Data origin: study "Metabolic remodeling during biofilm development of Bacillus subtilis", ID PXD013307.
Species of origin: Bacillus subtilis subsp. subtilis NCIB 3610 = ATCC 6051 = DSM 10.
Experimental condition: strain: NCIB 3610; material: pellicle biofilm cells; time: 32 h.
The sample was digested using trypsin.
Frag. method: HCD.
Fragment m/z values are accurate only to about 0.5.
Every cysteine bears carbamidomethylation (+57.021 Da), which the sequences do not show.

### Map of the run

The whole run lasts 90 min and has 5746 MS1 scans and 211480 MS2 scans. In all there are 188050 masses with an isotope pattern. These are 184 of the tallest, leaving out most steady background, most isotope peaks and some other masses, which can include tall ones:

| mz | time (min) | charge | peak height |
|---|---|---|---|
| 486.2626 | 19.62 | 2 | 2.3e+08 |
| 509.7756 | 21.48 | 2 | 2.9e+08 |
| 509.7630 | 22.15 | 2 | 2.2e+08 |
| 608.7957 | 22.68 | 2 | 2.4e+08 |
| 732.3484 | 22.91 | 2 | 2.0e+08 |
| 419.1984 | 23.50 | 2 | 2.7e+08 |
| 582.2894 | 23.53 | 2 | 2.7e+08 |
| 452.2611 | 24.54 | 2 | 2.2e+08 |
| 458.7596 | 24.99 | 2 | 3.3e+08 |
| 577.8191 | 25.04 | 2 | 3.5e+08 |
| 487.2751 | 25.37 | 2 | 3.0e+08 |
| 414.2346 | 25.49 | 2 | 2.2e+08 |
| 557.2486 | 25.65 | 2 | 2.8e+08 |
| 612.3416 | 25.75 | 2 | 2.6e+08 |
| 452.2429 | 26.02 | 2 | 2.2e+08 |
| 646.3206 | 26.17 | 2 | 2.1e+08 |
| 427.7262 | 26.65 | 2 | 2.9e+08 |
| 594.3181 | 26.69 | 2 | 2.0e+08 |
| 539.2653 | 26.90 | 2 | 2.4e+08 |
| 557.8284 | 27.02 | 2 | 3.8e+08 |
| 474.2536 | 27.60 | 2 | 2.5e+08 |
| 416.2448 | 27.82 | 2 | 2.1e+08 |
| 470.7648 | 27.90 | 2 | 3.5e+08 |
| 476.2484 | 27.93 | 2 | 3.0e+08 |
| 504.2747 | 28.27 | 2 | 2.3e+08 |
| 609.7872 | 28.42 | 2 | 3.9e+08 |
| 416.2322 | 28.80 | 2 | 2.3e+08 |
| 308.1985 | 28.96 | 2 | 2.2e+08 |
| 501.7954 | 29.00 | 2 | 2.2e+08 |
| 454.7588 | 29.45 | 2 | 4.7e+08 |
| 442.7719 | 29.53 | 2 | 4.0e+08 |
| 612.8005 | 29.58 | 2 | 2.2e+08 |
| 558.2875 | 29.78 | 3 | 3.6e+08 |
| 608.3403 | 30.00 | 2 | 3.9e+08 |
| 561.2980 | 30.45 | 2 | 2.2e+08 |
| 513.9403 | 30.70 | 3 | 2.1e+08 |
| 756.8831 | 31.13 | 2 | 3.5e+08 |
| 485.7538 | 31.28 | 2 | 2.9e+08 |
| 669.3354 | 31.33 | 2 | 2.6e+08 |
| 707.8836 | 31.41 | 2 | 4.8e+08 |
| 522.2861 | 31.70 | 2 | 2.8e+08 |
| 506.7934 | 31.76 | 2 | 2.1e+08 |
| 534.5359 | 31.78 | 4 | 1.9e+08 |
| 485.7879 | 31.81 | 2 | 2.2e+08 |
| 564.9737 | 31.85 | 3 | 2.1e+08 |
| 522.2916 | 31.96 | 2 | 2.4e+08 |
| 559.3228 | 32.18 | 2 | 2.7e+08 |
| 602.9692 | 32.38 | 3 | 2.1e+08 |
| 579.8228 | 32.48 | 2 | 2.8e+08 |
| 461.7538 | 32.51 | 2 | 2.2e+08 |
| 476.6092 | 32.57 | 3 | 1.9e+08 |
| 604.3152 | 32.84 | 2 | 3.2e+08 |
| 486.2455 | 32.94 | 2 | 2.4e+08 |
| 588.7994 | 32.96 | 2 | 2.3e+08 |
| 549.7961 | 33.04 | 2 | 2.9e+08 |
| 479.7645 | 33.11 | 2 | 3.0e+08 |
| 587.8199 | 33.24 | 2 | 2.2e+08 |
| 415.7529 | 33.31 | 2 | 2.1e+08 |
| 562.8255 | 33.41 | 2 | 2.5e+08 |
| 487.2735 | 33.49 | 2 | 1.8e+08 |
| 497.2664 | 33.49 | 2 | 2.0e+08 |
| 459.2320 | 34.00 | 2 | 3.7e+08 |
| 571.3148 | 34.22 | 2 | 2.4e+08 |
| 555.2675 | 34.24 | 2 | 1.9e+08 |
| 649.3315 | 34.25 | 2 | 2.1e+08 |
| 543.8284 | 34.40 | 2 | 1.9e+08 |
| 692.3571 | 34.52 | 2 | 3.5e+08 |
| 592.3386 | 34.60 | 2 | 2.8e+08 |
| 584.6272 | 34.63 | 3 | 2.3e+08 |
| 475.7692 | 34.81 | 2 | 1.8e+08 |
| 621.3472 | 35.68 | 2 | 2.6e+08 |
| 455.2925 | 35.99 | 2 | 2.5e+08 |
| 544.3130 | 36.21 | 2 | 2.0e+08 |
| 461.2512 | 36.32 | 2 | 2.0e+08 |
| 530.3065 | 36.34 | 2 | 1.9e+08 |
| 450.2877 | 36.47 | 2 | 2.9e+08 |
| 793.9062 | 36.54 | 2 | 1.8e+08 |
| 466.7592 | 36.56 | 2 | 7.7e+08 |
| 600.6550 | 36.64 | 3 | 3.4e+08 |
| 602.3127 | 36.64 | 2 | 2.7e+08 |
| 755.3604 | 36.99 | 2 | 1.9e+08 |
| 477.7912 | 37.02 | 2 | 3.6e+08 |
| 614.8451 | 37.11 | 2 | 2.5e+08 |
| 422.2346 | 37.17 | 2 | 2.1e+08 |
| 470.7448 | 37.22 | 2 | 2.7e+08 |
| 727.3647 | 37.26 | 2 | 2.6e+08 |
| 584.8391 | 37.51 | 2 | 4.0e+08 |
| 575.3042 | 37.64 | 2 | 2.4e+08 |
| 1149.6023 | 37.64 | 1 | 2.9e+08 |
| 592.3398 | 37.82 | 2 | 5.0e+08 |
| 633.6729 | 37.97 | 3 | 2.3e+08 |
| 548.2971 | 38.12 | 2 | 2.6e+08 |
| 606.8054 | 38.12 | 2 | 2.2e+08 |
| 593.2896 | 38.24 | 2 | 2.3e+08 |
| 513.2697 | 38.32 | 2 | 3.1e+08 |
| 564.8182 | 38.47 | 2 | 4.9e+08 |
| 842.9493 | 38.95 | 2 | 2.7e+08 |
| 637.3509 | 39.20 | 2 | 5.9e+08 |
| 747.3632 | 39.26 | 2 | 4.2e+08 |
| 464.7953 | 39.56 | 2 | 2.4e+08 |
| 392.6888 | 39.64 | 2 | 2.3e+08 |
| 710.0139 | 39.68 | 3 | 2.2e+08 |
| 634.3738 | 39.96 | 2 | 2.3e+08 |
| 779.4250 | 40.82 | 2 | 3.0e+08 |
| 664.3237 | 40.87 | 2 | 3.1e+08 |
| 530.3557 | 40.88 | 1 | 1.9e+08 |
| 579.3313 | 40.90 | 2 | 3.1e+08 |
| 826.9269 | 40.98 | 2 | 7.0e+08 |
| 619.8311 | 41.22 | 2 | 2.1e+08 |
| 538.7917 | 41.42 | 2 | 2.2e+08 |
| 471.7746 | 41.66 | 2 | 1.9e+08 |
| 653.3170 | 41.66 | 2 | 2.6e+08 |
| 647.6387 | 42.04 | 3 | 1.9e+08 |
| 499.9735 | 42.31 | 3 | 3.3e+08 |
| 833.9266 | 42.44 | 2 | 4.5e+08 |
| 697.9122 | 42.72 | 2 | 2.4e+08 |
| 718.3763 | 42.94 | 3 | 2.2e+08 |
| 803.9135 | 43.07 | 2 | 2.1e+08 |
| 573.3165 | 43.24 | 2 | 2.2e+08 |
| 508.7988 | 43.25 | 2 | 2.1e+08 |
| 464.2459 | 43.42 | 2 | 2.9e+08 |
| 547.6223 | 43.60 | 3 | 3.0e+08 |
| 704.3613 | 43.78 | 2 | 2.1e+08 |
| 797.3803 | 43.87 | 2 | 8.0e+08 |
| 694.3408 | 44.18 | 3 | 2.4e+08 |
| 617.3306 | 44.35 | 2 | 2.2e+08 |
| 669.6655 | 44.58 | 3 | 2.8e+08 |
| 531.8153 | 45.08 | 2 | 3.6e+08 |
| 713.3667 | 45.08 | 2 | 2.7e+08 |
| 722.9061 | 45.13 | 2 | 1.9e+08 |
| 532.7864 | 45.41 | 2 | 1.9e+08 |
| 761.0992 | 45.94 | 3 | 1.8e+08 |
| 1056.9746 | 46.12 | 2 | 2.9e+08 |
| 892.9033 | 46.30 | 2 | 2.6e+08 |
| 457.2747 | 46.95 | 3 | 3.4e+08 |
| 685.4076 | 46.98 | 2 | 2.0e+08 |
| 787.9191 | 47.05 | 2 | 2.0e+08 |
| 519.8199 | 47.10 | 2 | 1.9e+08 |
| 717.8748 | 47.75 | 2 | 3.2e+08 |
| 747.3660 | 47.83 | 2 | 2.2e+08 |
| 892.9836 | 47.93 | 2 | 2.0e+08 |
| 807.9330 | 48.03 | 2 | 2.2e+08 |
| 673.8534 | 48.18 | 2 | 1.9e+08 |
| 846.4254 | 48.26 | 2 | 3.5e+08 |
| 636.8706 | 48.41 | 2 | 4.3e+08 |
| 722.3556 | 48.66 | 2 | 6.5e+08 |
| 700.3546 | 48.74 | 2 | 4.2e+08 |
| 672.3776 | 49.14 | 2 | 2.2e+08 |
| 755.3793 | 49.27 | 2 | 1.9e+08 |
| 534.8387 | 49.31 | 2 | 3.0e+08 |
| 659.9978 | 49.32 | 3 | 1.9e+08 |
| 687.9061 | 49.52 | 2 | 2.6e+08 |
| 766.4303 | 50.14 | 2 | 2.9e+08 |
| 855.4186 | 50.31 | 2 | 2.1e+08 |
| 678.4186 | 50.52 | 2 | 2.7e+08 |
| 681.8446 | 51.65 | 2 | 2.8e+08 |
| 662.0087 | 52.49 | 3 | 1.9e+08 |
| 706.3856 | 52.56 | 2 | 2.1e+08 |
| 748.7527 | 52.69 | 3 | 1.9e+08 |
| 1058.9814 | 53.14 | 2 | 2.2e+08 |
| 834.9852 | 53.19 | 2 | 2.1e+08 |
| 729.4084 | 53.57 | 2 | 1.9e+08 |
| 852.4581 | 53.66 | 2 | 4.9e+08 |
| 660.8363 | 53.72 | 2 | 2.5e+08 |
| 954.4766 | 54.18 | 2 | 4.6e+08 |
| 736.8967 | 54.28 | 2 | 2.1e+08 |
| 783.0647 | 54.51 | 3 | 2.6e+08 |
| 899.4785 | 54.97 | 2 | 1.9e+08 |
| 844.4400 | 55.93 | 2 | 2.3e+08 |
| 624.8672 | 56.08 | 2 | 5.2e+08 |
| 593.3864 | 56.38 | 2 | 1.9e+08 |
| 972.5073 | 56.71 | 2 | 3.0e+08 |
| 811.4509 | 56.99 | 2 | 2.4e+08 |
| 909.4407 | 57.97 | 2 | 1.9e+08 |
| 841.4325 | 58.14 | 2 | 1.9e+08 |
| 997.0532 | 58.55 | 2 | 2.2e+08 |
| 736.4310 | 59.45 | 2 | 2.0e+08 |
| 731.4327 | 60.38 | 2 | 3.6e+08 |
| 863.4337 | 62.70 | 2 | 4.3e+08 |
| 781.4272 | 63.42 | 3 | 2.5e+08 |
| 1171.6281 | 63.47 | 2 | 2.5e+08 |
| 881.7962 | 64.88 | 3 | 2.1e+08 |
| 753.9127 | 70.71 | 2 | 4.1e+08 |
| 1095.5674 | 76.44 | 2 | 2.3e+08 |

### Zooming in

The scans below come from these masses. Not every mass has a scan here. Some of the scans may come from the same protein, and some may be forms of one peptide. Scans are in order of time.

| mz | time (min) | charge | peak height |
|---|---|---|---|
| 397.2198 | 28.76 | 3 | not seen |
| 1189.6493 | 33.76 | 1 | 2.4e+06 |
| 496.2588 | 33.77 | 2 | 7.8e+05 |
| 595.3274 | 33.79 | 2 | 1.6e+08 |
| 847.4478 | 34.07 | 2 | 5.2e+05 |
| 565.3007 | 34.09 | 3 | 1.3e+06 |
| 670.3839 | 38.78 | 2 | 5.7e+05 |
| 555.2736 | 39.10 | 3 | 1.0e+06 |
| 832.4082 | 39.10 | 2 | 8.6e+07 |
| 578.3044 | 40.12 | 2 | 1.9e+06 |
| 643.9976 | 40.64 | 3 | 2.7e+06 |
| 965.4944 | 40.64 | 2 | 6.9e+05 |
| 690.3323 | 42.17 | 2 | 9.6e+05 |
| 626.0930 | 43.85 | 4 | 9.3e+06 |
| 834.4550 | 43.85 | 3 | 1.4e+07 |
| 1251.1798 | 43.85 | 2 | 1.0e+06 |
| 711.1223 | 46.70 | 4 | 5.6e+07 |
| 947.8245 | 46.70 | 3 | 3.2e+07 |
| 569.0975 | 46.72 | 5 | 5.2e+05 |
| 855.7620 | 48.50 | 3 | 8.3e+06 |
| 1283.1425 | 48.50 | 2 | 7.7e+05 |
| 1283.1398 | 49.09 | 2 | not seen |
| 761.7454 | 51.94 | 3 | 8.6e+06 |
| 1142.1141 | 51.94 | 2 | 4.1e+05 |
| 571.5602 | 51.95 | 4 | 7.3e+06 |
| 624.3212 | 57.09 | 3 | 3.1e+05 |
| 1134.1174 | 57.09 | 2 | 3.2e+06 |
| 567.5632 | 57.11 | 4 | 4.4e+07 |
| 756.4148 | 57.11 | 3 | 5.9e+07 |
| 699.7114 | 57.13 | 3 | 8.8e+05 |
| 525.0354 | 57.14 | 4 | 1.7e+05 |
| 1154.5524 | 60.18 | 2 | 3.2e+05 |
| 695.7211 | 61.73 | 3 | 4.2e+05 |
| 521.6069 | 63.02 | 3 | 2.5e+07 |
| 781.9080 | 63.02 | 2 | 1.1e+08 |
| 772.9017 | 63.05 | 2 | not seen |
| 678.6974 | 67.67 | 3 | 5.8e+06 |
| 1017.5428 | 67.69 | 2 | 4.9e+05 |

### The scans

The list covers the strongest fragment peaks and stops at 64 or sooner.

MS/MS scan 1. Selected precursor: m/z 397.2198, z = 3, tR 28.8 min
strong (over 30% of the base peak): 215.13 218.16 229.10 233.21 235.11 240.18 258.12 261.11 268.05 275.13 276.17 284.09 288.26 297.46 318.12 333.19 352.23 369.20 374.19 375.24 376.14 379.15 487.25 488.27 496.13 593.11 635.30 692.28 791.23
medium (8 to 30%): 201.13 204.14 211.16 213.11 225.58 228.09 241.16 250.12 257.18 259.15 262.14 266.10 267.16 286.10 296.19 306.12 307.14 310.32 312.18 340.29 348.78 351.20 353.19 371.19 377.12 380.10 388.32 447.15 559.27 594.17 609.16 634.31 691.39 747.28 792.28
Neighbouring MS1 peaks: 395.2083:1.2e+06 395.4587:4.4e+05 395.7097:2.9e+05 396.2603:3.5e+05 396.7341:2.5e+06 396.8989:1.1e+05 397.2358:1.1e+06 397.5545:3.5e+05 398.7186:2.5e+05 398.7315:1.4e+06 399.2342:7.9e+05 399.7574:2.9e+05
ID: VVIPSTPYDAK (confidence 0.90)
Source protein: Pyruvate dehydrogenase E1 component subunit beta (pdhB, P21882)
Interpreted peaks:
218.16: y2
284.09: a3
297.46: y5 2+
312.18: b3
333.19: y3
593.11: y5
594.17: y5 M+1

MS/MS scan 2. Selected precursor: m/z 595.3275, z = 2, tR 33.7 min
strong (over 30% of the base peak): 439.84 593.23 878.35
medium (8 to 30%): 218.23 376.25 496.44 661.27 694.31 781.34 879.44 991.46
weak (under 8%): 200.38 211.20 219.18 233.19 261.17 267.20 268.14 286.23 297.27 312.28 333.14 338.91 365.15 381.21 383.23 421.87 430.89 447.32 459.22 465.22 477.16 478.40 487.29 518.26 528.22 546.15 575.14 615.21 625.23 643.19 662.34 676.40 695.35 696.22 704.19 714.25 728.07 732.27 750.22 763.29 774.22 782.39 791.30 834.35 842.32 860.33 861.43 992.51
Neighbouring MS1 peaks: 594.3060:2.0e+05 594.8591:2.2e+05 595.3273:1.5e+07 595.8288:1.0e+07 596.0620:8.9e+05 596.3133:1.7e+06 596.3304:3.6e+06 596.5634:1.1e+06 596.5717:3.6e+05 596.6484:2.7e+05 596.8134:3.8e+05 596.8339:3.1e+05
Same neutral mass as scan 1, at another charge, but 5 min later. The peaks in common include that scan's b3, y2, y3 and y5.
ID: VVIPSTPYDAK (confidence 0.99)
Source protein: Pyruvate dehydrogenase E1 component subunit beta (pdhB, P21882)
Interpreted peaks:
218.23: y2
312.28: b3
333.14: y3
439.84: y8 2+
496.44: y9 2+ or b5
593.23: y5
676.40: b7-H2O
694.31: y6
695.35: y6 M+1
781.34: y7
782.39: y7 M+1
860.33: y8-H2O
878.35: y8
879.44: y8 M+1
991.46: y9
992.51: y9 M+1

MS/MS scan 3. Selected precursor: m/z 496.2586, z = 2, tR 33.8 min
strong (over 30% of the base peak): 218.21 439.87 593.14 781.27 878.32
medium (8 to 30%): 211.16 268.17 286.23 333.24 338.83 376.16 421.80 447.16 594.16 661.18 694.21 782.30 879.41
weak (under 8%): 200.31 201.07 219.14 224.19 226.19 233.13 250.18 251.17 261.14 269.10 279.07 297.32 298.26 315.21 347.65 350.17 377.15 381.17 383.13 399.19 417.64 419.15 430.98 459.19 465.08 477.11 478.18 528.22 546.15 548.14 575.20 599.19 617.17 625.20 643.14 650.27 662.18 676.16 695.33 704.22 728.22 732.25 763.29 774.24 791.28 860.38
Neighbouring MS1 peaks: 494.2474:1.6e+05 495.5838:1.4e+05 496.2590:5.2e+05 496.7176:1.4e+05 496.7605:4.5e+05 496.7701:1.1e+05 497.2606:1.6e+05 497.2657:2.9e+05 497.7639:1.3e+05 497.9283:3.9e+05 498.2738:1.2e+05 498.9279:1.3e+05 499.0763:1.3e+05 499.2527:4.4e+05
Relative to scan 1, this peptide measures about 198.13 Da lighter. Recurring here: that scan's y2, y3 and y5.
ID: IPSTPYDAK (confidence 0.99)
Source protein: Pyruvate dehydrogenase E1 component subunit beta (pdhB, P21882)
Interpreted peaks:
201.07: y2-NH3
211.16: b2
218.21: y2
333.24: y3
338.83: y6-H2O 2+
381.17: b4-H2O
399.19: b4
439.87: y8 2+
575.20: y5-H2O
593.14: y5
594.16: y5 M+1
676.16: y6-H2O
694.21: y6
695.33: y6 M+1
763.29: y7-H2O
774.24: b7
781.27: y7
782.30: y7 M+1
860.38: y8-H2O
878.32: y8
879.41: y8 M+1

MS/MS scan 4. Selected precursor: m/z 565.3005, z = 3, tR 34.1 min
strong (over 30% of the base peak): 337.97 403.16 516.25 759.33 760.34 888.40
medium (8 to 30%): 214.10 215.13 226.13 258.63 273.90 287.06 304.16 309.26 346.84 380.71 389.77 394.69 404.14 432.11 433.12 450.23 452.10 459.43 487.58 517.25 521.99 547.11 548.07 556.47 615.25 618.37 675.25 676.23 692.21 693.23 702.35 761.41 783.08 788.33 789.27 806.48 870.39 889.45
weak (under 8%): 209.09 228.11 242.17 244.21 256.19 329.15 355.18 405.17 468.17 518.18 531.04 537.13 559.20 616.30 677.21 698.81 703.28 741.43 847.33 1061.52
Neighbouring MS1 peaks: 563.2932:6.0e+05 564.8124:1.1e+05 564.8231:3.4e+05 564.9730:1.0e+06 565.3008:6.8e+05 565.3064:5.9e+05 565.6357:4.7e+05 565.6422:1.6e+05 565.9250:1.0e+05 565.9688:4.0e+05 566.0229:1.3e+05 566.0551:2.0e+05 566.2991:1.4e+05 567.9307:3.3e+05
ID: QIAHN[Deamidated]AGLEGSVIVER (confidence 0.95)
Source protein: Chaperonin GroEL (groEL, P28598)
Interpreted peaks:
214.10: a2
242.17: b2
258.63: y4 2+
287.06: y2-NH3
304.16: y2
394.69: b8-H2O 2+
403.16: y3
404.14: y3 M+1
432.11: b4-H2O
450.23: b4
468.17: b9 2+
516.25: y4
517.25: y4 M+1
547.11: b5-H2O
559.20: parent-H2O 3+
615.25: y5
616.30: y5 M+1
675.25: b7-H2O
693.23: b7
702.35: y6
703.28: y6 M+1
741.43: y7-H2O
759.33: y7
788.33: b8-H2O
806.48: b8
870.39: y8-H2O
888.40: y8
889.45: y8 M+1
1061.52: b11-H2O

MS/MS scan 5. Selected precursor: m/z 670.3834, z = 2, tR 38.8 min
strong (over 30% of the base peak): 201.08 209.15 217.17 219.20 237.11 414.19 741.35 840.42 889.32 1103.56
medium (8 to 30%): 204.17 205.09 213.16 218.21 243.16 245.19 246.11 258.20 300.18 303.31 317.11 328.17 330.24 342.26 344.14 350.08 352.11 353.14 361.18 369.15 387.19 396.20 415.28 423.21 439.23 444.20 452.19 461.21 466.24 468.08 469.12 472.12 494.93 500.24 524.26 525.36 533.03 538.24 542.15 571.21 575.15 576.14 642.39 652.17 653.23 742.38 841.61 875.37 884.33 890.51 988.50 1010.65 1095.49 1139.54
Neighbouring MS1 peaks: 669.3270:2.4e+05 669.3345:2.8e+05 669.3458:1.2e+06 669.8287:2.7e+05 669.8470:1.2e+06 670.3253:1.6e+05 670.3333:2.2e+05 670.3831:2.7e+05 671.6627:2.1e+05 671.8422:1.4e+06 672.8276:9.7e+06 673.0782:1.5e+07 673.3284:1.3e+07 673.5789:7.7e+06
ID: SLEGLVAQQPGIK (confidence 0.99)
Source protein: Pyruvate dehydrogenase E1 component subunit beta (pdhB, P21882)
Interpreted peaks:
201.08: b2
243.16: y2-NH3
300.18: y3-NH3
317.11: y3
330.24: b3
369.15: b4-H2O
387.19: b4
396.20: y4-H2O
414.19: y4
415.28: y4 M+1
500.24: b5
524.26: y5-H2O
542.15: y5
741.35: y7
742.38: y7 M+1
840.42: y8
841.61: y8 M+1
1010.65: y10
1139.54: y11

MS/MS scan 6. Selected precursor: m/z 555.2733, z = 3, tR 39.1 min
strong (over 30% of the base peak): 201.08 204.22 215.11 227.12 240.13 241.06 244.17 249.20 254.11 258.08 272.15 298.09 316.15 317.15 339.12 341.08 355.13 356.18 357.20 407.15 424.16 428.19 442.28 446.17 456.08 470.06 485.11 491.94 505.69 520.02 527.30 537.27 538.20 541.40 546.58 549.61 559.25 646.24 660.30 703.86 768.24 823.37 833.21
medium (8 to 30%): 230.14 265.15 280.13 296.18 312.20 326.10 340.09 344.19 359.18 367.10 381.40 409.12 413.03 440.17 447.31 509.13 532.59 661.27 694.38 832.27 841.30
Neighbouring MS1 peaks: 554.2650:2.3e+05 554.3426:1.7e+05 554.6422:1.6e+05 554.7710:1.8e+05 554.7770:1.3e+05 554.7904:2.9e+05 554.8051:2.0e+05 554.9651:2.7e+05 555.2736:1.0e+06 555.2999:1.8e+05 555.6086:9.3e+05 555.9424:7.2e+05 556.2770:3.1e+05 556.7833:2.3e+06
ID: QEVPEEEYTIELGK (confidence 0.99)
Source protein: Pyruvate dehydrogenase E1 component subunit beta (pdhB, P21882)
Interpreted peaks:
258.08: b2
280.13: y5 2+
317.15: y3
446.17: y4
447.31: y4 M+1
541.40: y9 2+
559.25: y5
660.30: y6
661.27: y6 M+1
703.86: y12 2+
768.24: y13 2+
823.37: y7
841.30: b7

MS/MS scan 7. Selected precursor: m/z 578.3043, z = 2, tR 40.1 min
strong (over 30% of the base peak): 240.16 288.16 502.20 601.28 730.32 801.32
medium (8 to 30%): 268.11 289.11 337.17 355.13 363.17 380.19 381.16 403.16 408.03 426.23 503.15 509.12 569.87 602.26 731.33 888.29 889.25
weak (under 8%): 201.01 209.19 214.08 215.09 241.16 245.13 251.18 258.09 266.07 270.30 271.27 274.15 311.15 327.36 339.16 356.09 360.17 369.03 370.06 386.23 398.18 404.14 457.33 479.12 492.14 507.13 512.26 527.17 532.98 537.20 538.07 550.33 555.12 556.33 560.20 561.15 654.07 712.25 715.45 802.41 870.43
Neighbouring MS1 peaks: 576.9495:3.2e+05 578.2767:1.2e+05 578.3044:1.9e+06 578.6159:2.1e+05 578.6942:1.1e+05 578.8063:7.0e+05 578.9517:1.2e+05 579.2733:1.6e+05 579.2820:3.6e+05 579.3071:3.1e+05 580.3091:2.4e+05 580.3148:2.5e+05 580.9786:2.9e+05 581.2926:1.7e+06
ID: D[Dehydrated]GISAEVVDLR (confidence 0.70); DGIS[Dehydrated]AEVVDLR (confidence 0.15)
These differ only in where the modification sits.
Source protein: Pyruvate dehydrogenase E1 component subunit beta (pdhB, P21882)
Interpreted peaks, taking the likeliest candidate:
240.16: a3
268.11: b3
288.16: y2
337.17: b4-H2O
355.13: b4
356.09: b4 M+1
403.16: y3
404.14: y3 M+1
408.03: b5-H2O
426.23: b5
502.20: y4
503.15: y4 M+1
527.17: a6
537.20: b6-H2O
555.12: b6
601.28: y5
602.26: y5 M+1
712.25: y6-H2O
730.32: y6
731.33: y6 M+1
801.32: y7
802.41: y7 M+1
870.43: y8-H2O
888.29: y8
889.25: y8 M+1

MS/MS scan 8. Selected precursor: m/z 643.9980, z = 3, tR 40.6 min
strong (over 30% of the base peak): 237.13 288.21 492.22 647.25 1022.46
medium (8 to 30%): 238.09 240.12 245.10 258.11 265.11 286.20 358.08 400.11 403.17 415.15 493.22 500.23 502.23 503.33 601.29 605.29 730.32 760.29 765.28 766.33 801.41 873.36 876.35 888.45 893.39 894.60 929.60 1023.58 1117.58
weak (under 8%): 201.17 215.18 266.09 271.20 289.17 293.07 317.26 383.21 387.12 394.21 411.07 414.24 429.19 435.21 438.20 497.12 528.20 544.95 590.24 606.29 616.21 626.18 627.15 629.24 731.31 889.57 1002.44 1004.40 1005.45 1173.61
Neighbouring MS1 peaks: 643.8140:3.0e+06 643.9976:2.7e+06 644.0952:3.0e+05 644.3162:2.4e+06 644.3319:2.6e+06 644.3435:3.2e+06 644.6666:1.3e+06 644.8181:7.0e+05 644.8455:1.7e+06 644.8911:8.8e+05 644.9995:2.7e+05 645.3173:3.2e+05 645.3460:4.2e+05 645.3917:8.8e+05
ID: AADELEKDGISAEVVDLR (confidence 0.99)
Source protein: Pyruvate dehydrogenase E1 component subunit beta (pdhB, P21882)
Interpreted peaks:
240.12: b3-H2O
258.11: b3
271.20: y2-NH3
288.21: y2
387.12: b4
403.17: y3
492.22: y9-H2O 2+
500.23: b5
502.23: y4
601.29: y5
629.24: b6
730.32: y6
731.31: y6 M+1
801.41: y7
888.45: y8
889.57: y8 M+1
1173.61: y11

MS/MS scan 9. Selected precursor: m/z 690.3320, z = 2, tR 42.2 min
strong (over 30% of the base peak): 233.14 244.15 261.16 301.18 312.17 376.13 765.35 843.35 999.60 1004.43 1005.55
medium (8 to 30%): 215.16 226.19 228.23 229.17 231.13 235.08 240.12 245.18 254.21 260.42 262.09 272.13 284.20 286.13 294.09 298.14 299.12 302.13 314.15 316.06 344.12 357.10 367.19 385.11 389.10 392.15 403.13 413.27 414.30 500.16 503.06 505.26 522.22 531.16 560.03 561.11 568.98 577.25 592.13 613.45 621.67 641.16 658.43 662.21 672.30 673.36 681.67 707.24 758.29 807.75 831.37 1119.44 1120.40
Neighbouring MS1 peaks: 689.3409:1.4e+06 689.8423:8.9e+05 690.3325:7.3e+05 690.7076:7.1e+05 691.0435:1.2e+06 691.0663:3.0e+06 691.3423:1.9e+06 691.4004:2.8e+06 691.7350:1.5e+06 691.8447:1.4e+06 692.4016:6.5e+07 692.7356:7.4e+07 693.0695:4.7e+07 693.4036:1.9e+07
ID: M[Oxidation]LDPSIDSLMNK (confidence 0.99)
Source protein: DNA-directed RNA polymerase subunit omega (rpoZ, O35011)
Interpreted peaks:
233.14: a2
261.16: y2 or b2
376.13: b3
392.15: y3
505.26: y4
592.13: y5
707.24: y6
1004.43: y9
1005.55: y9 M+1
1119.44: y10 or b10

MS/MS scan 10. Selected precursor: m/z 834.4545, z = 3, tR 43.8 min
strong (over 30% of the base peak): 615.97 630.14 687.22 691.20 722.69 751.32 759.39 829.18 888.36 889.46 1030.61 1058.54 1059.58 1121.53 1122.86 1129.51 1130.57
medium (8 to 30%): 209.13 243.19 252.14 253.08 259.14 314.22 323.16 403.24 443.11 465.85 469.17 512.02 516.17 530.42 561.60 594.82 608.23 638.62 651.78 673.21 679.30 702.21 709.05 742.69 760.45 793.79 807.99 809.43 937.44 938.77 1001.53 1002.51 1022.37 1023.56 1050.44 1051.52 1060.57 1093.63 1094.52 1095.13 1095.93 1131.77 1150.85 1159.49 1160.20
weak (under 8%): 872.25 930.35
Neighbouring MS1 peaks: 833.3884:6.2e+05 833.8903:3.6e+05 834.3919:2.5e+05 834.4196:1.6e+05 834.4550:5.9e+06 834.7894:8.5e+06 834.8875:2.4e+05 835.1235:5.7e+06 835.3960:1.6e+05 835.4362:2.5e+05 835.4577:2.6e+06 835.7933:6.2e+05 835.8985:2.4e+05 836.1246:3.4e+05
Relative to scan 4, the neutral mass is about 807.46 Da heavier. The peaks in common include scan 4's y3, y4, y6, y7 and y8. Moved by the same mass, divided by the ion's charge: that scan's b9 2+ to 872.25 (b16 2+ here).
ID: ALEEPIRQIAHNAGLEGSVIVER (confidence 0.99)
Source protein: Chaperonin GroEL (groEL, P28598)
Interpreted peaks:
314.22: b3
403.24: y3
443.11: b4
469.17: b8 2+
516.17: y4
630.14: b11 2+
687.22: y19 3+ or b12 2+
691.20: y13 2+
702.21: y6
722.69: b13 2+
751.32: b14 2+
759.39: y7
760.45: y7 M+1
809.43: b7
872.25: b16 2+
888.36: y8
889.46: y8 M+1
937.44: b8
1001.53: y9
1002.51: y9 M+1
1050.44: b9 or b20 2+
1058.54: y10
1059.58: y10 M+1
1121.53: b10
1129.51: y11
1130.57: y11 M+1
1159.49: y21 2+

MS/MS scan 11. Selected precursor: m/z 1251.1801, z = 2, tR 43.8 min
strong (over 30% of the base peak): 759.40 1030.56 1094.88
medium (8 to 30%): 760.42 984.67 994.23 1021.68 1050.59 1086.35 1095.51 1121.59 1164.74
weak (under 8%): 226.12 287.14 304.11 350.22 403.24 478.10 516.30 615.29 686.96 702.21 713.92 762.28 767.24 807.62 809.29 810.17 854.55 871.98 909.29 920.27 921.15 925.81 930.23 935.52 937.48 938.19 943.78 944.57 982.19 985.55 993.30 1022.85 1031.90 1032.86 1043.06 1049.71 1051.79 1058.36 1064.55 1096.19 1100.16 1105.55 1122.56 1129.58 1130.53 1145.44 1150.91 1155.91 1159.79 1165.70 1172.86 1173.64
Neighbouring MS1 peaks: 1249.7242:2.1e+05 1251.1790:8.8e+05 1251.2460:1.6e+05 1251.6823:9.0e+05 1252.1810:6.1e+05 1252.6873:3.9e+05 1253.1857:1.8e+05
Same neutral mass as scan 10, at another charge and at about the same time. Shared peaks include scan 10's b8, b10, y3, y4, y7 and y11.
ID: ALEEPIRQIAHNAGLEGSVIVER (confidence 0.99)
Source protein: Chaperonin GroEL (groEL, P28598)
Interpreted peaks:
287.14: y2-NH3
304.11: y2
403.24: y3
516.30: y4
615.29: y5
759.40: y7
760.42: y7 M+1
937.48: b8
1030.56: y19 2+
1050.59: b9
1094.88: y20 2+
1121.59: b10
1122.56: b10 M+1
1129.58: y11
1130.53: y11 M+1

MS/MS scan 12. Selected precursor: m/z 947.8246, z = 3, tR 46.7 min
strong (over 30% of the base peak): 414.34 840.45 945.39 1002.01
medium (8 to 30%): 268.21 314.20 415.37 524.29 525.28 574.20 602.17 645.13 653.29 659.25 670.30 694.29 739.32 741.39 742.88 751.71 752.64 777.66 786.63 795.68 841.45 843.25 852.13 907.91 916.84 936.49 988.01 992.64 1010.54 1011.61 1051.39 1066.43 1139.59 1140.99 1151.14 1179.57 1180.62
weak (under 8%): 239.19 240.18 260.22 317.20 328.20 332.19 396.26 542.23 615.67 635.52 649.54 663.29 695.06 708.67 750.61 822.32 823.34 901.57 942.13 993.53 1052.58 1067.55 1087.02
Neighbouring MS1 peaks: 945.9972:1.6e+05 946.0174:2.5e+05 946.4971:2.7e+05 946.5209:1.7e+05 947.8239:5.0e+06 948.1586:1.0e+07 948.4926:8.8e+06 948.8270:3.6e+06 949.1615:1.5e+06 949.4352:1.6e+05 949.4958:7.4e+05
Compared with scan 5, this peptide measures about 1501.70 Da heavier. Shared peaks include scan 5's y3, y4, y5, y7, y8, y10 and y11.
ID: SPFGGGVHTPELHADSLEGLVAQQPGIK (confidence 0.99)
Source protein: Pyruvate dehydrogenase E1 component subunit beta (pdhB, P21882)
Interpreted peaks:
260.22: y2
314.20: b3-H2O
317.20: y3
332.19: b3
396.26: y4-H2O
414.34: y4
415.37: y4 M+1
524.29: y5-H2O
525.28: y5-NH3
542.23: y5
602.17: b7
653.29: y6-NH3
659.25: b13 2+
670.30: y6
694.29: b14 2+
739.32: b8
741.39: y7
742.88: b15-H2O 2+
751.71: b15 2+
795.68: b16 2+
822.32: b9-H2O
840.45: y8
841.45: y8 M+1
852.13: b17 2+
916.84: b18 2+
945.39: b19 2+
1010.54: y10
1011.61: y10 M+1
1066.43: b11
1067.55: b11 M+1
1087.02: b22 2+
1139.59: y11
1179.57: b12
1180.62: b12 M+1

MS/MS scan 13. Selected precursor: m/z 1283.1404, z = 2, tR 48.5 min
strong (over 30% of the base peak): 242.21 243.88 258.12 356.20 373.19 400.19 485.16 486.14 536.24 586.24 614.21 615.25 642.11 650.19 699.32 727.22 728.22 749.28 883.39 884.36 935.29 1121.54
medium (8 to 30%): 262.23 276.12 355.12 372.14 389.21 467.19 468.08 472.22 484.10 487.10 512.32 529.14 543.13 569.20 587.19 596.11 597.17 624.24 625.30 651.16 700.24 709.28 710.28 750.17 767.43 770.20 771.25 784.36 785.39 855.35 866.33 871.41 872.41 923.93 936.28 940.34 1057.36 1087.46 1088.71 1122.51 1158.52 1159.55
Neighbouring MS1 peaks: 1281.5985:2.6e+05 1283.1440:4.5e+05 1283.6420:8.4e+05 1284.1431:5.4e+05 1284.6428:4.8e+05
ID: LKNEEIGVGFNAATGEWVNM[Oxidation]IEK (confidence 0.99)
Source protein: Chaperonin GroEL (groEL, P28598)
Interpreted peaks:
242.21: b2
276.12: y2
356.20: b3
372.14: y3-NH3
389.21: y3
467.19: b4-H2O
468.08: b4-NH3
485.16: b4
536.24: y4
586.24: a5
596.11: b5-H2O
614.21: b5
650.19: y5
651.16: y5 M+1
699.32: a6
709.28: b6-H2O
710.28: b6-NH3
727.22: b6
749.28: y6
750.17: y6 M+1
784.36: b7
785.39: b7 M+1
855.35: a8
866.33: b8-NH3
883.39: b8
884.36: b8 M+1
935.29: y7
936.28: y7 M+1
940.34: b9
1087.46: b10
1121.54: y9

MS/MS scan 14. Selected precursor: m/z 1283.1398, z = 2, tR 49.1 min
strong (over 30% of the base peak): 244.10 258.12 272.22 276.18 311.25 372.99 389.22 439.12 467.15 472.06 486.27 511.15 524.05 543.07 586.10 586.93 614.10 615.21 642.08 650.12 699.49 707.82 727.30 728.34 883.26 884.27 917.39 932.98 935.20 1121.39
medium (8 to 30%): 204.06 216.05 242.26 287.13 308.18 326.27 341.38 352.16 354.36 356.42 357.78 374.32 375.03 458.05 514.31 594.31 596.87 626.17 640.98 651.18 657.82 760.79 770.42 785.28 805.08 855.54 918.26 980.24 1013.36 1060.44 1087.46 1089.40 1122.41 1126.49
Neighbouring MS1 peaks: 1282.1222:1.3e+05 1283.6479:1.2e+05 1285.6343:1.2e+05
The same precursor as scan 13. Shared peaks include that scan's b6, b8, b10, y2, y3, y5, y7 and y9.
ID: LKNEEIGVGFNAATGEWVNM[Oxidation]IEK (confidence 0.99)
Source protein: Chaperonin GroEL (groEL, P28598)
Interpreted peaks:
242.26: b2
276.18: y2
389.22: y3
467.15: b4-H2O
614.10: b5
650.12: y5
727.30: b6
728.34: b6 M+1
883.26: b8
935.20: y7
1087.46: b10
1121.39: y9
1122.41: y9 M+1

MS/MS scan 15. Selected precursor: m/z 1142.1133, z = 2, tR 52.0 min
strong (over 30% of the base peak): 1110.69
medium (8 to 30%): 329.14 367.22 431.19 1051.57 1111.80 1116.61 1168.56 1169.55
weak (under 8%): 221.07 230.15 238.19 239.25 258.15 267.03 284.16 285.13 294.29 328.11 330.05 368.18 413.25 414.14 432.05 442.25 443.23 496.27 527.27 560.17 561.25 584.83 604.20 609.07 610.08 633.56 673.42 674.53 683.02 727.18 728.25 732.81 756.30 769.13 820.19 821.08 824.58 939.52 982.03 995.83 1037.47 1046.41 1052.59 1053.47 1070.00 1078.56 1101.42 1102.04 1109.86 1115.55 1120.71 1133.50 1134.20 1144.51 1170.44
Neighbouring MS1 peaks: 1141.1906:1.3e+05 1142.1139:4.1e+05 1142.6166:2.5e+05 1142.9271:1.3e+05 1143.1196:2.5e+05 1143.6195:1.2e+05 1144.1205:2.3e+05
ID: GLLISAIRDNDPVVFLEHM[Oxidation]K (confidence 0.99)
Source protein: Pyruvate dehydrogenase E1 component subunit beta (pdhB, P21882)
Interpreted peaks:
284.16: b3
413.25: y3-H2O
414.14: y3-NH3
431.19: y3
560.17: y4
824.58: b8
939.52: b9
1115.55: y9
1168.56: b11

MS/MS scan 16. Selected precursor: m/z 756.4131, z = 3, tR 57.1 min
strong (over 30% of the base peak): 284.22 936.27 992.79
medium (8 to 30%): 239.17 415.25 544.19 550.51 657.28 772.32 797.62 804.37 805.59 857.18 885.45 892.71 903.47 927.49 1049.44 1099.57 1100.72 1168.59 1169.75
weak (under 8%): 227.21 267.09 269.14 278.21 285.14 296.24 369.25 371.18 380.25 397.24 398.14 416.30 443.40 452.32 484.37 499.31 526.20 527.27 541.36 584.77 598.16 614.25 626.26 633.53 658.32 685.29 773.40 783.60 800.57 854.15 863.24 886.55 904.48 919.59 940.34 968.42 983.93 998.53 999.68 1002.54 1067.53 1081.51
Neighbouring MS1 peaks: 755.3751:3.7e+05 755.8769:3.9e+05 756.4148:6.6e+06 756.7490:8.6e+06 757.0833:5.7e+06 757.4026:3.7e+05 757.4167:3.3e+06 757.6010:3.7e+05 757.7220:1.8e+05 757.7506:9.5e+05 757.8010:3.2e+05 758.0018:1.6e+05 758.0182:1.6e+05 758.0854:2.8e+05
Against scan 15, the neutral mass is about 15.99 Da lighter. The peaks in common include that scan's b3 and b11. Moved by the same mass: scan 15's y3 to 415.25, y4 to 544.19, y9 to 1099.57.
ID: GLLISAIRDNDPVVFLEHMK (confidence 0.99)
Source protein: Pyruvate dehydrogenase E1 component subunit beta (pdhB, P21882)
Interpreted peaks:
278.21: y2
284.22: b3
369.25: a4
397.24: b4
415.25: y3
416.30: y3 M+1
452.32: y7 2+
484.37: b5
526.20: y4-H2O
544.19: y4
550.51: y9 2+
584.77: b11 2+
633.53: b12 2+
657.28: y5
658.32: y5 M+1
800.57: y13 2+
804.37: y6
857.18: y14 2+
885.45: y7-H2O
886.55: y7-H2O M+1
892.71: y15 2+
903.47: y7
904.48: y7 M+1
936.27: y16 2+
992.79: y17 2+
1002.54: y8
1049.44: y18 2+
1081.51: y9-H2O
1099.57: y9
1100.72: y9 M+1
1168.59: b11
1169.75: b11 M+1

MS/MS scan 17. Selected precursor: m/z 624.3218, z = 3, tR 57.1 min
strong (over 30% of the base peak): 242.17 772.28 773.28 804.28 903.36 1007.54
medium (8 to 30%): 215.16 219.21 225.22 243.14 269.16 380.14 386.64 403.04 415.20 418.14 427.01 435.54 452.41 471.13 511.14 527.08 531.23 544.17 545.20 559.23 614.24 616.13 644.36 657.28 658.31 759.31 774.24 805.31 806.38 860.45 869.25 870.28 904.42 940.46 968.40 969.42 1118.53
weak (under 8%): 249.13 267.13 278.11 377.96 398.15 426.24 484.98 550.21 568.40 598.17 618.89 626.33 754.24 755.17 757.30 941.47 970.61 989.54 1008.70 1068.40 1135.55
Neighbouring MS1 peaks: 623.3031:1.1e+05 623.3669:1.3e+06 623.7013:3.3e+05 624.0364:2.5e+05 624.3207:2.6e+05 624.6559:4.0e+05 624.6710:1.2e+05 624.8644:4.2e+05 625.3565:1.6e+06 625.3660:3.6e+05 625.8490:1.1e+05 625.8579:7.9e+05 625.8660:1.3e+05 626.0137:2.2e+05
Compared with scan 16, this peptide measures about 396.27 Da lighter. The two peak together, so the shorter may have broken off the longer in the ion source. Shared peaks include scan 16's y2, y3, y4, y6, y7, y7 2+ and y9 2+. Shifted by that mass, divided by the ion's charge: that scan's b11 to 772.28 (b7 here), b11 2+ to 386.64 (b7 2+ here), b12 2+ to 435.54 (b8 2+ here).
ID: SAIRDNDPVVFLEHMK (confidence 0.99)
Source protein: Pyruvate dehydrogenase E1 component subunit beta (pdhB, P21882)
Interpreted peaks:
278.11: y2
386.64: b7 2+
398.15: y3-NH3
415.20: y3
426.24: b8-H2O 2+
435.54: b8 2+
452.41: y7 2+
544.17: y4
550.21: y9 2+
657.28: y5 or b6
754.24: b7-H2O
772.28: b7
773.28: b7 M+1
804.28: y6
869.25: b8
903.36: y7
968.40: b9
969.42: b9 M+1

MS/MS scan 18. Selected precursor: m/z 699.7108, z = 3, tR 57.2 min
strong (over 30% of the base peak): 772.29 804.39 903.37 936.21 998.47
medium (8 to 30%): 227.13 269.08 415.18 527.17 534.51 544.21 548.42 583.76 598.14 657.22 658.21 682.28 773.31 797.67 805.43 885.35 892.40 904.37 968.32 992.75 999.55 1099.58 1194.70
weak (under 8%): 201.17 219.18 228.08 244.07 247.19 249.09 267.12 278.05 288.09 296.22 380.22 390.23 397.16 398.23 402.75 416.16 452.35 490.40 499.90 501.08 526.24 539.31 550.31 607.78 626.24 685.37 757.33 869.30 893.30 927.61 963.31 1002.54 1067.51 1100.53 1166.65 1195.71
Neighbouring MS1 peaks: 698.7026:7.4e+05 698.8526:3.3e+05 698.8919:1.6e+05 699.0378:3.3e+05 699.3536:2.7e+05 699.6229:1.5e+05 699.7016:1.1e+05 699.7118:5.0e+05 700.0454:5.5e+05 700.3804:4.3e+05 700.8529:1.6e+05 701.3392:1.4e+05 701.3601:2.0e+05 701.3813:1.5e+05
Relative to scan 16, this peptide measures about 170.11 Da lighter. The two peak together, so the shorter may have broken off the longer in the ion source. The peaks in common include scan 16's y7, y7 2+, y8, y9, y9 2+, y15 2+, y16 2+ and y17 2+. Shifted by that mass, divided by the ion's charge: that scan's b4 to 227.13 (b2 here), b11 to 998.47 (b9 here), b11 2+ to 499.90 (b9 2+ here), b12 2+ to 548.42 (b10 2+ here).
ID: LISAIRDNDPVVFLEHMK (confidence 0.99)
Source protein: Pyruvate dehydrogenase E1 component subunit beta (pdhB, P21882)
Interpreted peaks:
227.13: b2
278.05: y2
296.22: b3-H2O
397.16: y3-H2O
402.75: y6 2+
415.18: y3
416.16: y3 M+1
452.35: y7 2+
499.90: b9 2+
526.24: y4-H2O
527.17: y4-NH3
539.31: b10-H2O 2+
544.21: y4
548.42: b10 2+
550.31: y9 2+
598.14: b11 2+
607.78: y10 2+
657.22: y5
658.21: y5 M+1
804.39: y6
805.43: y6 M+1
885.35: y7-H2O
892.40: y15 2+
903.37: y7
904.37: y7 M+1
936.21: y16 2+
992.75: y17 2+
998.47: b9
999.55: b9 M+1
1002.54: y8
1099.58: y9
1100.53: y9 M+1
1194.70: b11
1195.71: b11 M+1

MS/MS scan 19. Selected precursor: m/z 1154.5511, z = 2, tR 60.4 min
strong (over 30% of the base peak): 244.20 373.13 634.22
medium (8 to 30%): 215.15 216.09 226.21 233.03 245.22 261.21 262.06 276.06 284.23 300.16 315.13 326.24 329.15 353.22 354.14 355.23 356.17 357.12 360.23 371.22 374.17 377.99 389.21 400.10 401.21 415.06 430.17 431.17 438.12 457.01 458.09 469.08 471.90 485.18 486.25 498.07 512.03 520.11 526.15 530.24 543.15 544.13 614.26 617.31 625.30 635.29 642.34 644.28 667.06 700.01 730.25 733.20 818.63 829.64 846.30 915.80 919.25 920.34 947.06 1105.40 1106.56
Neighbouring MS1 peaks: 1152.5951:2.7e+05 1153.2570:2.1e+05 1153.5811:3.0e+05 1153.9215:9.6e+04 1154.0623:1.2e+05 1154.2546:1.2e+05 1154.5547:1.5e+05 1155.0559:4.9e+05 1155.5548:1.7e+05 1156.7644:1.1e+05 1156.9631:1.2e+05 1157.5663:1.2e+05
ID: NEEIGVGFNAATGEWVNMIEK (confidence 0.99)
Source protein: Chaperonin GroEL (groEL, P28598)
Interpreted peaks:
244.20: b2
276.06: y2
373.13: b3
374.17: b3 M+1
389.21: y3
458.09: a4
469.08: b4-NH3
486.25: b4
520.11: y4
526.15: b5-NH3
543.15: b5
544.13: b5 M+1
614.26: a6
625.30: b6-NH3
634.22: y5
635.29: y5 M+1
642.34: b6
733.20: y6
846.30: b8
919.25: y7
920.34: y7 M+1
1105.40: y9

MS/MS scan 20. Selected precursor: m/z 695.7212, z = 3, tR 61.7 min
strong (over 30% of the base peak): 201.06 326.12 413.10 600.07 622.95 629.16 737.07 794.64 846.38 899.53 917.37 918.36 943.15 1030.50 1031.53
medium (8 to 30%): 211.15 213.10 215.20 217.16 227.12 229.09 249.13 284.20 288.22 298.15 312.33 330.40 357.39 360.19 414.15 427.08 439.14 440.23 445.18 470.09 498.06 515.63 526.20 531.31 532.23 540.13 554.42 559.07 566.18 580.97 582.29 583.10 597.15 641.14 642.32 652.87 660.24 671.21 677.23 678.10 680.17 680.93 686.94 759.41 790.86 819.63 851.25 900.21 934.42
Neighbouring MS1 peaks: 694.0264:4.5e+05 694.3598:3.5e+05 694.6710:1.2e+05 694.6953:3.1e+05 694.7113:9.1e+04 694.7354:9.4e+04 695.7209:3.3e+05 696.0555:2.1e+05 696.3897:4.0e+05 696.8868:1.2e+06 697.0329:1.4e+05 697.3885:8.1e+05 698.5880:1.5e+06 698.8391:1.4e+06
ID: unassigned

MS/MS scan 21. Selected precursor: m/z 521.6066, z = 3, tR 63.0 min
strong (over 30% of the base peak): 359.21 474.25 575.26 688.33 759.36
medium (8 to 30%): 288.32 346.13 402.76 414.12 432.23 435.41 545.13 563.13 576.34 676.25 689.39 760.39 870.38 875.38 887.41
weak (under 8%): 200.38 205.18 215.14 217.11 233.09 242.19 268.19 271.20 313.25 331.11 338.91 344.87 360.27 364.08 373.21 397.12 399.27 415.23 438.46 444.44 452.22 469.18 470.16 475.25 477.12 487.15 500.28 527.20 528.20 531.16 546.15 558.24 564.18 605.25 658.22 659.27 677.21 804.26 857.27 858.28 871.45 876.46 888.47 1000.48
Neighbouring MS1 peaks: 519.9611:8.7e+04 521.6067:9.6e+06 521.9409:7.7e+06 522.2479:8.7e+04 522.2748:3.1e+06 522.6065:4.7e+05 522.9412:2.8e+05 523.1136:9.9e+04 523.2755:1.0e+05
ID: AQMTMIQAITDALR (confidence 0.99)
Source protein: Pyruvate dehydrogenase E1 component subunit beta (pdhB, P21882)
Interpreted peaks:
288.32: y5 2+ or y2
331.11: b3
359.21: y3
360.27: y3 M+1
402.76: b7 2+
414.12: b4-H2O
415.23: b4-H2O M+1
432.23: b4
435.41: y8-H2O 2+
474.25: y4
475.25: y4 M+1
545.13: b5-H2O or b10 2+
563.13: b5
564.18: b5 M+1
575.26: y5
576.34: y5 M+1
658.22: b6-H2O
676.25: b6
677.21: b6 M+1
688.33: y6
689.39: y6 M+1
759.36: y7
760.39: y7 M+1
804.26: b7
870.38: y8-NH3
871.45: y8-NH3 M+1
875.38: b8
876.46: b8 M+1
887.41: y8
888.47: y8 M+1
1000.48: y9

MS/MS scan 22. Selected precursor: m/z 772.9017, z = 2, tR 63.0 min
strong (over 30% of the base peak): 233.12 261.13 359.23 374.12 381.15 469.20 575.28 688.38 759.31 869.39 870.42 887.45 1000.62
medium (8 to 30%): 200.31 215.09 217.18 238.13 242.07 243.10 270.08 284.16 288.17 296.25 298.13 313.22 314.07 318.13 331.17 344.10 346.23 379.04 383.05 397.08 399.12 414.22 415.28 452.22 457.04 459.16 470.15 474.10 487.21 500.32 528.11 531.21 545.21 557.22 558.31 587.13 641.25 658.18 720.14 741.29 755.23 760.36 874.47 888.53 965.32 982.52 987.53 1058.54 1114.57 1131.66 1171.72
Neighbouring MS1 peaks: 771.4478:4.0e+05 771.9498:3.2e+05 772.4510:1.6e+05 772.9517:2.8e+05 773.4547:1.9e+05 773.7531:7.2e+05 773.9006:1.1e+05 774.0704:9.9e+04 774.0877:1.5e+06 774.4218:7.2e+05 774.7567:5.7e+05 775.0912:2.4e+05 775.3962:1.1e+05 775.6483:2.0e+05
Against scan 21, this peptide measures about 18.01 Da lighter. Shared peaks include that scan's b3, y3, y4, y5, y6, y7, y8 and y9. Shifted by that mass: scan 21's b4 to 414.22, b5 to 545.21, b6 to 658.18.
ID: AQMT[Dehydrated]MIQAITDALR (confidence 0.90)
Source protein: Pyruvate dehydrogenase E1 component subunit beta (pdhB, P21882)
Interpreted peaks:
270.08: y2-H2O
288.17: y2
331.17: b3
359.23: y3
397.08: b4-NH3
414.22: b4
474.10: y4
528.11: b5-NH3
545.21: b5
558.31: y5-NH3
575.28: y5
641.25: b6-NH3
658.18: b6
688.38: y6
759.31: y7
760.36: y7 M+1
870.42: y8-NH3
887.45: y8
888.53: y8 M+1
982.52: y9-H2O
1000.62: y9
1114.57: y10-NH3
1131.66: y10

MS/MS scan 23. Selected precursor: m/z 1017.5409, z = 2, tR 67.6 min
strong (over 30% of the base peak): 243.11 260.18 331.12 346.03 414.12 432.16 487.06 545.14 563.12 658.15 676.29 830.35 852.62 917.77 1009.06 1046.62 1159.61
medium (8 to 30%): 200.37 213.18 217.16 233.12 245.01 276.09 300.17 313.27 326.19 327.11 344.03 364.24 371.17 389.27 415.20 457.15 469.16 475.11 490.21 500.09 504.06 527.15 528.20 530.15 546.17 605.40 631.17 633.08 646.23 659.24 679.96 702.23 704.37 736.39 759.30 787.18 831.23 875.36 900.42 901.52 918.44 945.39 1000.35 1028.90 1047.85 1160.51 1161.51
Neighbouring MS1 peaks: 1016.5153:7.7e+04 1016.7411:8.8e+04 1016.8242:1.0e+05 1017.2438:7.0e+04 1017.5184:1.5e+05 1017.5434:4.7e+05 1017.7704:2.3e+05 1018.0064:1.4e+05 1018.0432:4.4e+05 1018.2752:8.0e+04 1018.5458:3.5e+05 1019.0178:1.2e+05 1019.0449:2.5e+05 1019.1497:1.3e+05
Relative to scan 21, the neutral mass is about 471.27 Da heavier. Recurring here: that scan's b3, b4, b5, b6 and b8. Shifted by that mass: scan 21's y3 to 830.35 (y7 here), y4 to 945.39 (y8 here), y5 to 1046.62 (y9 here), y6 to 1159.61 (y10 here).
ID: AQMTMIQAITDALRTELK (confidence 0.99)
Source protein: Pyruvate dehydrogenase E1 component subunit beta (pdhB, P21882)
Interpreted peaks:
243.11: y2-NH3
260.18: y2
331.12: b3
371.17: y3-H2O
389.27: y3
414.12: b4-H2O
432.16: b4
490.21: y4
545.14: b5-H2O
563.12: b5
646.23: y5
676.29: b6
679.96: y12 2+
736.39: y13 2+
759.30: y6
830.35: y7
831.23: y7 M+1
852.62: y15 2+
875.36: b8
945.39: y8
1046.62: y9
1159.61: y10
1160.51: y10 M+1

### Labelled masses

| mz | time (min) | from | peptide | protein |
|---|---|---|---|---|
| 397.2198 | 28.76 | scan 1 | VVIPSTPYDAK | pdhB |
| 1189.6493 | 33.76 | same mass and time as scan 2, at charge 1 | VVIPSTPYDAK | pdhB |
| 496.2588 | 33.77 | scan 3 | IPSTPYDAK | pdhB |
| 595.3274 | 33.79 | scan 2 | VVIPSTPYDAK | pdhB |
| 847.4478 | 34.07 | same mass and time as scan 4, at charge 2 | QIAHN[Deamidated]AGLEGSVIVER | groEL |
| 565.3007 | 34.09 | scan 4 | QIAHN[Deamidated]AGLEGSVIVER | groEL |
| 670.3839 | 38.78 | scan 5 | SLEGLVAQQPGIK | pdhB |
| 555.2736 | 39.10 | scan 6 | QEVPEEEYTIELGK | pdhB |
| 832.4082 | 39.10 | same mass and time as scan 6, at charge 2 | QEVPEEEYTIELGK | pdhB |
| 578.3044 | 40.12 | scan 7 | D[Dehydrated]GISAEVVDLR (site uncertain) | pdhB |
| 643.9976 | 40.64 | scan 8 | AADELEKDGISAEVVDLR | pdhB |
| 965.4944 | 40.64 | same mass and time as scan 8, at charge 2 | AADELEKDGISAEVVDLR | pdhB |
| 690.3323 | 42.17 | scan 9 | M[Oxidation]LDPSIDSLMNK | rpoZ |
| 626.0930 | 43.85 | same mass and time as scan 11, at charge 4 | ALEEPIRQIAHNAGLEGSVIVER | groEL |
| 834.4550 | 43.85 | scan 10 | ALEEPIRQIAHNAGLEGSVIVER | groEL |
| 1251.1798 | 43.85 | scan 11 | ALEEPIRQIAHNAGLEGSVIVER | groEL |
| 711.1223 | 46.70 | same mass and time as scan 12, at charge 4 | SPFGGGVHTPELHADSLEGLVAQQPGIK | pdhB |
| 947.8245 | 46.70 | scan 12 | SPFGGGVHTPELHADSLEGLVAQQPGIK | pdhB |
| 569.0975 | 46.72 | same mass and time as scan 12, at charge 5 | SPFGGGVHTPELHADSLEGLVAQQPGIK | pdhB |
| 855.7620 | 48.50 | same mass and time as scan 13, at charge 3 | LKNEEIGVGFNAATGEWVNM[Oxidation]IEK | groEL |
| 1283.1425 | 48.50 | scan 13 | LKNEEIGVGFNAATGEWVNM[Oxidation]IEK | groEL |
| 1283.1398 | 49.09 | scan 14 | LKNEEIGVGFNAATGEWVNM[Oxidation]IEK | groEL |
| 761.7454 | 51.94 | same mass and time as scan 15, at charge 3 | GLLISAIRDNDPVVFLEHM[Oxidation]K | pdhB |
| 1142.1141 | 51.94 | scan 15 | GLLISAIRDNDPVVFLEHM[Oxidation]K | pdhB |
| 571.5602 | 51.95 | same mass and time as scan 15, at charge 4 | GLLISAIRDNDPVVFLEHM[Oxidation]K | pdhB |
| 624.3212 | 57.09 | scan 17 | SAIRDNDPVVFLEHMK | pdhB |
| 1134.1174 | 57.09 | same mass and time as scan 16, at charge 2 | GLLISAIRDNDPVVFLEHMK | pdhB |
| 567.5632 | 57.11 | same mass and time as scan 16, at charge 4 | GLLISAIRDNDPVVFLEHMK | pdhB |
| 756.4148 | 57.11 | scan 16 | GLLISAIRDNDPVVFLEHMK | pdhB |
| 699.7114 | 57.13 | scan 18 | LISAIRDNDPVVFLEHMK | pdhB |
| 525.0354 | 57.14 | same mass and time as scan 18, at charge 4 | LISAIRDNDPVVFLEHMK | pdhB |
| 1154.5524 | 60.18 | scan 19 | NEEIGVGFNAATGEWVNMIEK | groEL |
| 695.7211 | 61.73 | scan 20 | unassigned | - |
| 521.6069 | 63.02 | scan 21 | AQMTMIQAITDALR | pdhB |
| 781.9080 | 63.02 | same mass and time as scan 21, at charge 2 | AQMTMIQAITDALR | pdhB |
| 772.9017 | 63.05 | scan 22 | AQMT[Dehydrated]MIQAITDALR | pdhB |
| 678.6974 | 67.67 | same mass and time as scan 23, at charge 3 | AQMTMIQAITDALRTELK | pdhB |
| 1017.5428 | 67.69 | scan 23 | AQMTMIQAITDALRTELK | pdhB |

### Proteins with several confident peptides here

- Scans 1, 2, 3, 5, 6, 7, 8, 12, 15, 16, 17, 18, 21, 22 and 23: 12 peptides of Pyruvate dehydrogenase E1 component subunit beta (pdhB, P21882). These scans cover residues 2-19, 117-175, 182-195 and 220-237 of its 325 residues.
- Scans 4, 10, 11, 13, 14 and 19: 4 peptides of Chaperonin GroEL (groEL, P28598). These scans cover residues 443-488 of its 544 residues.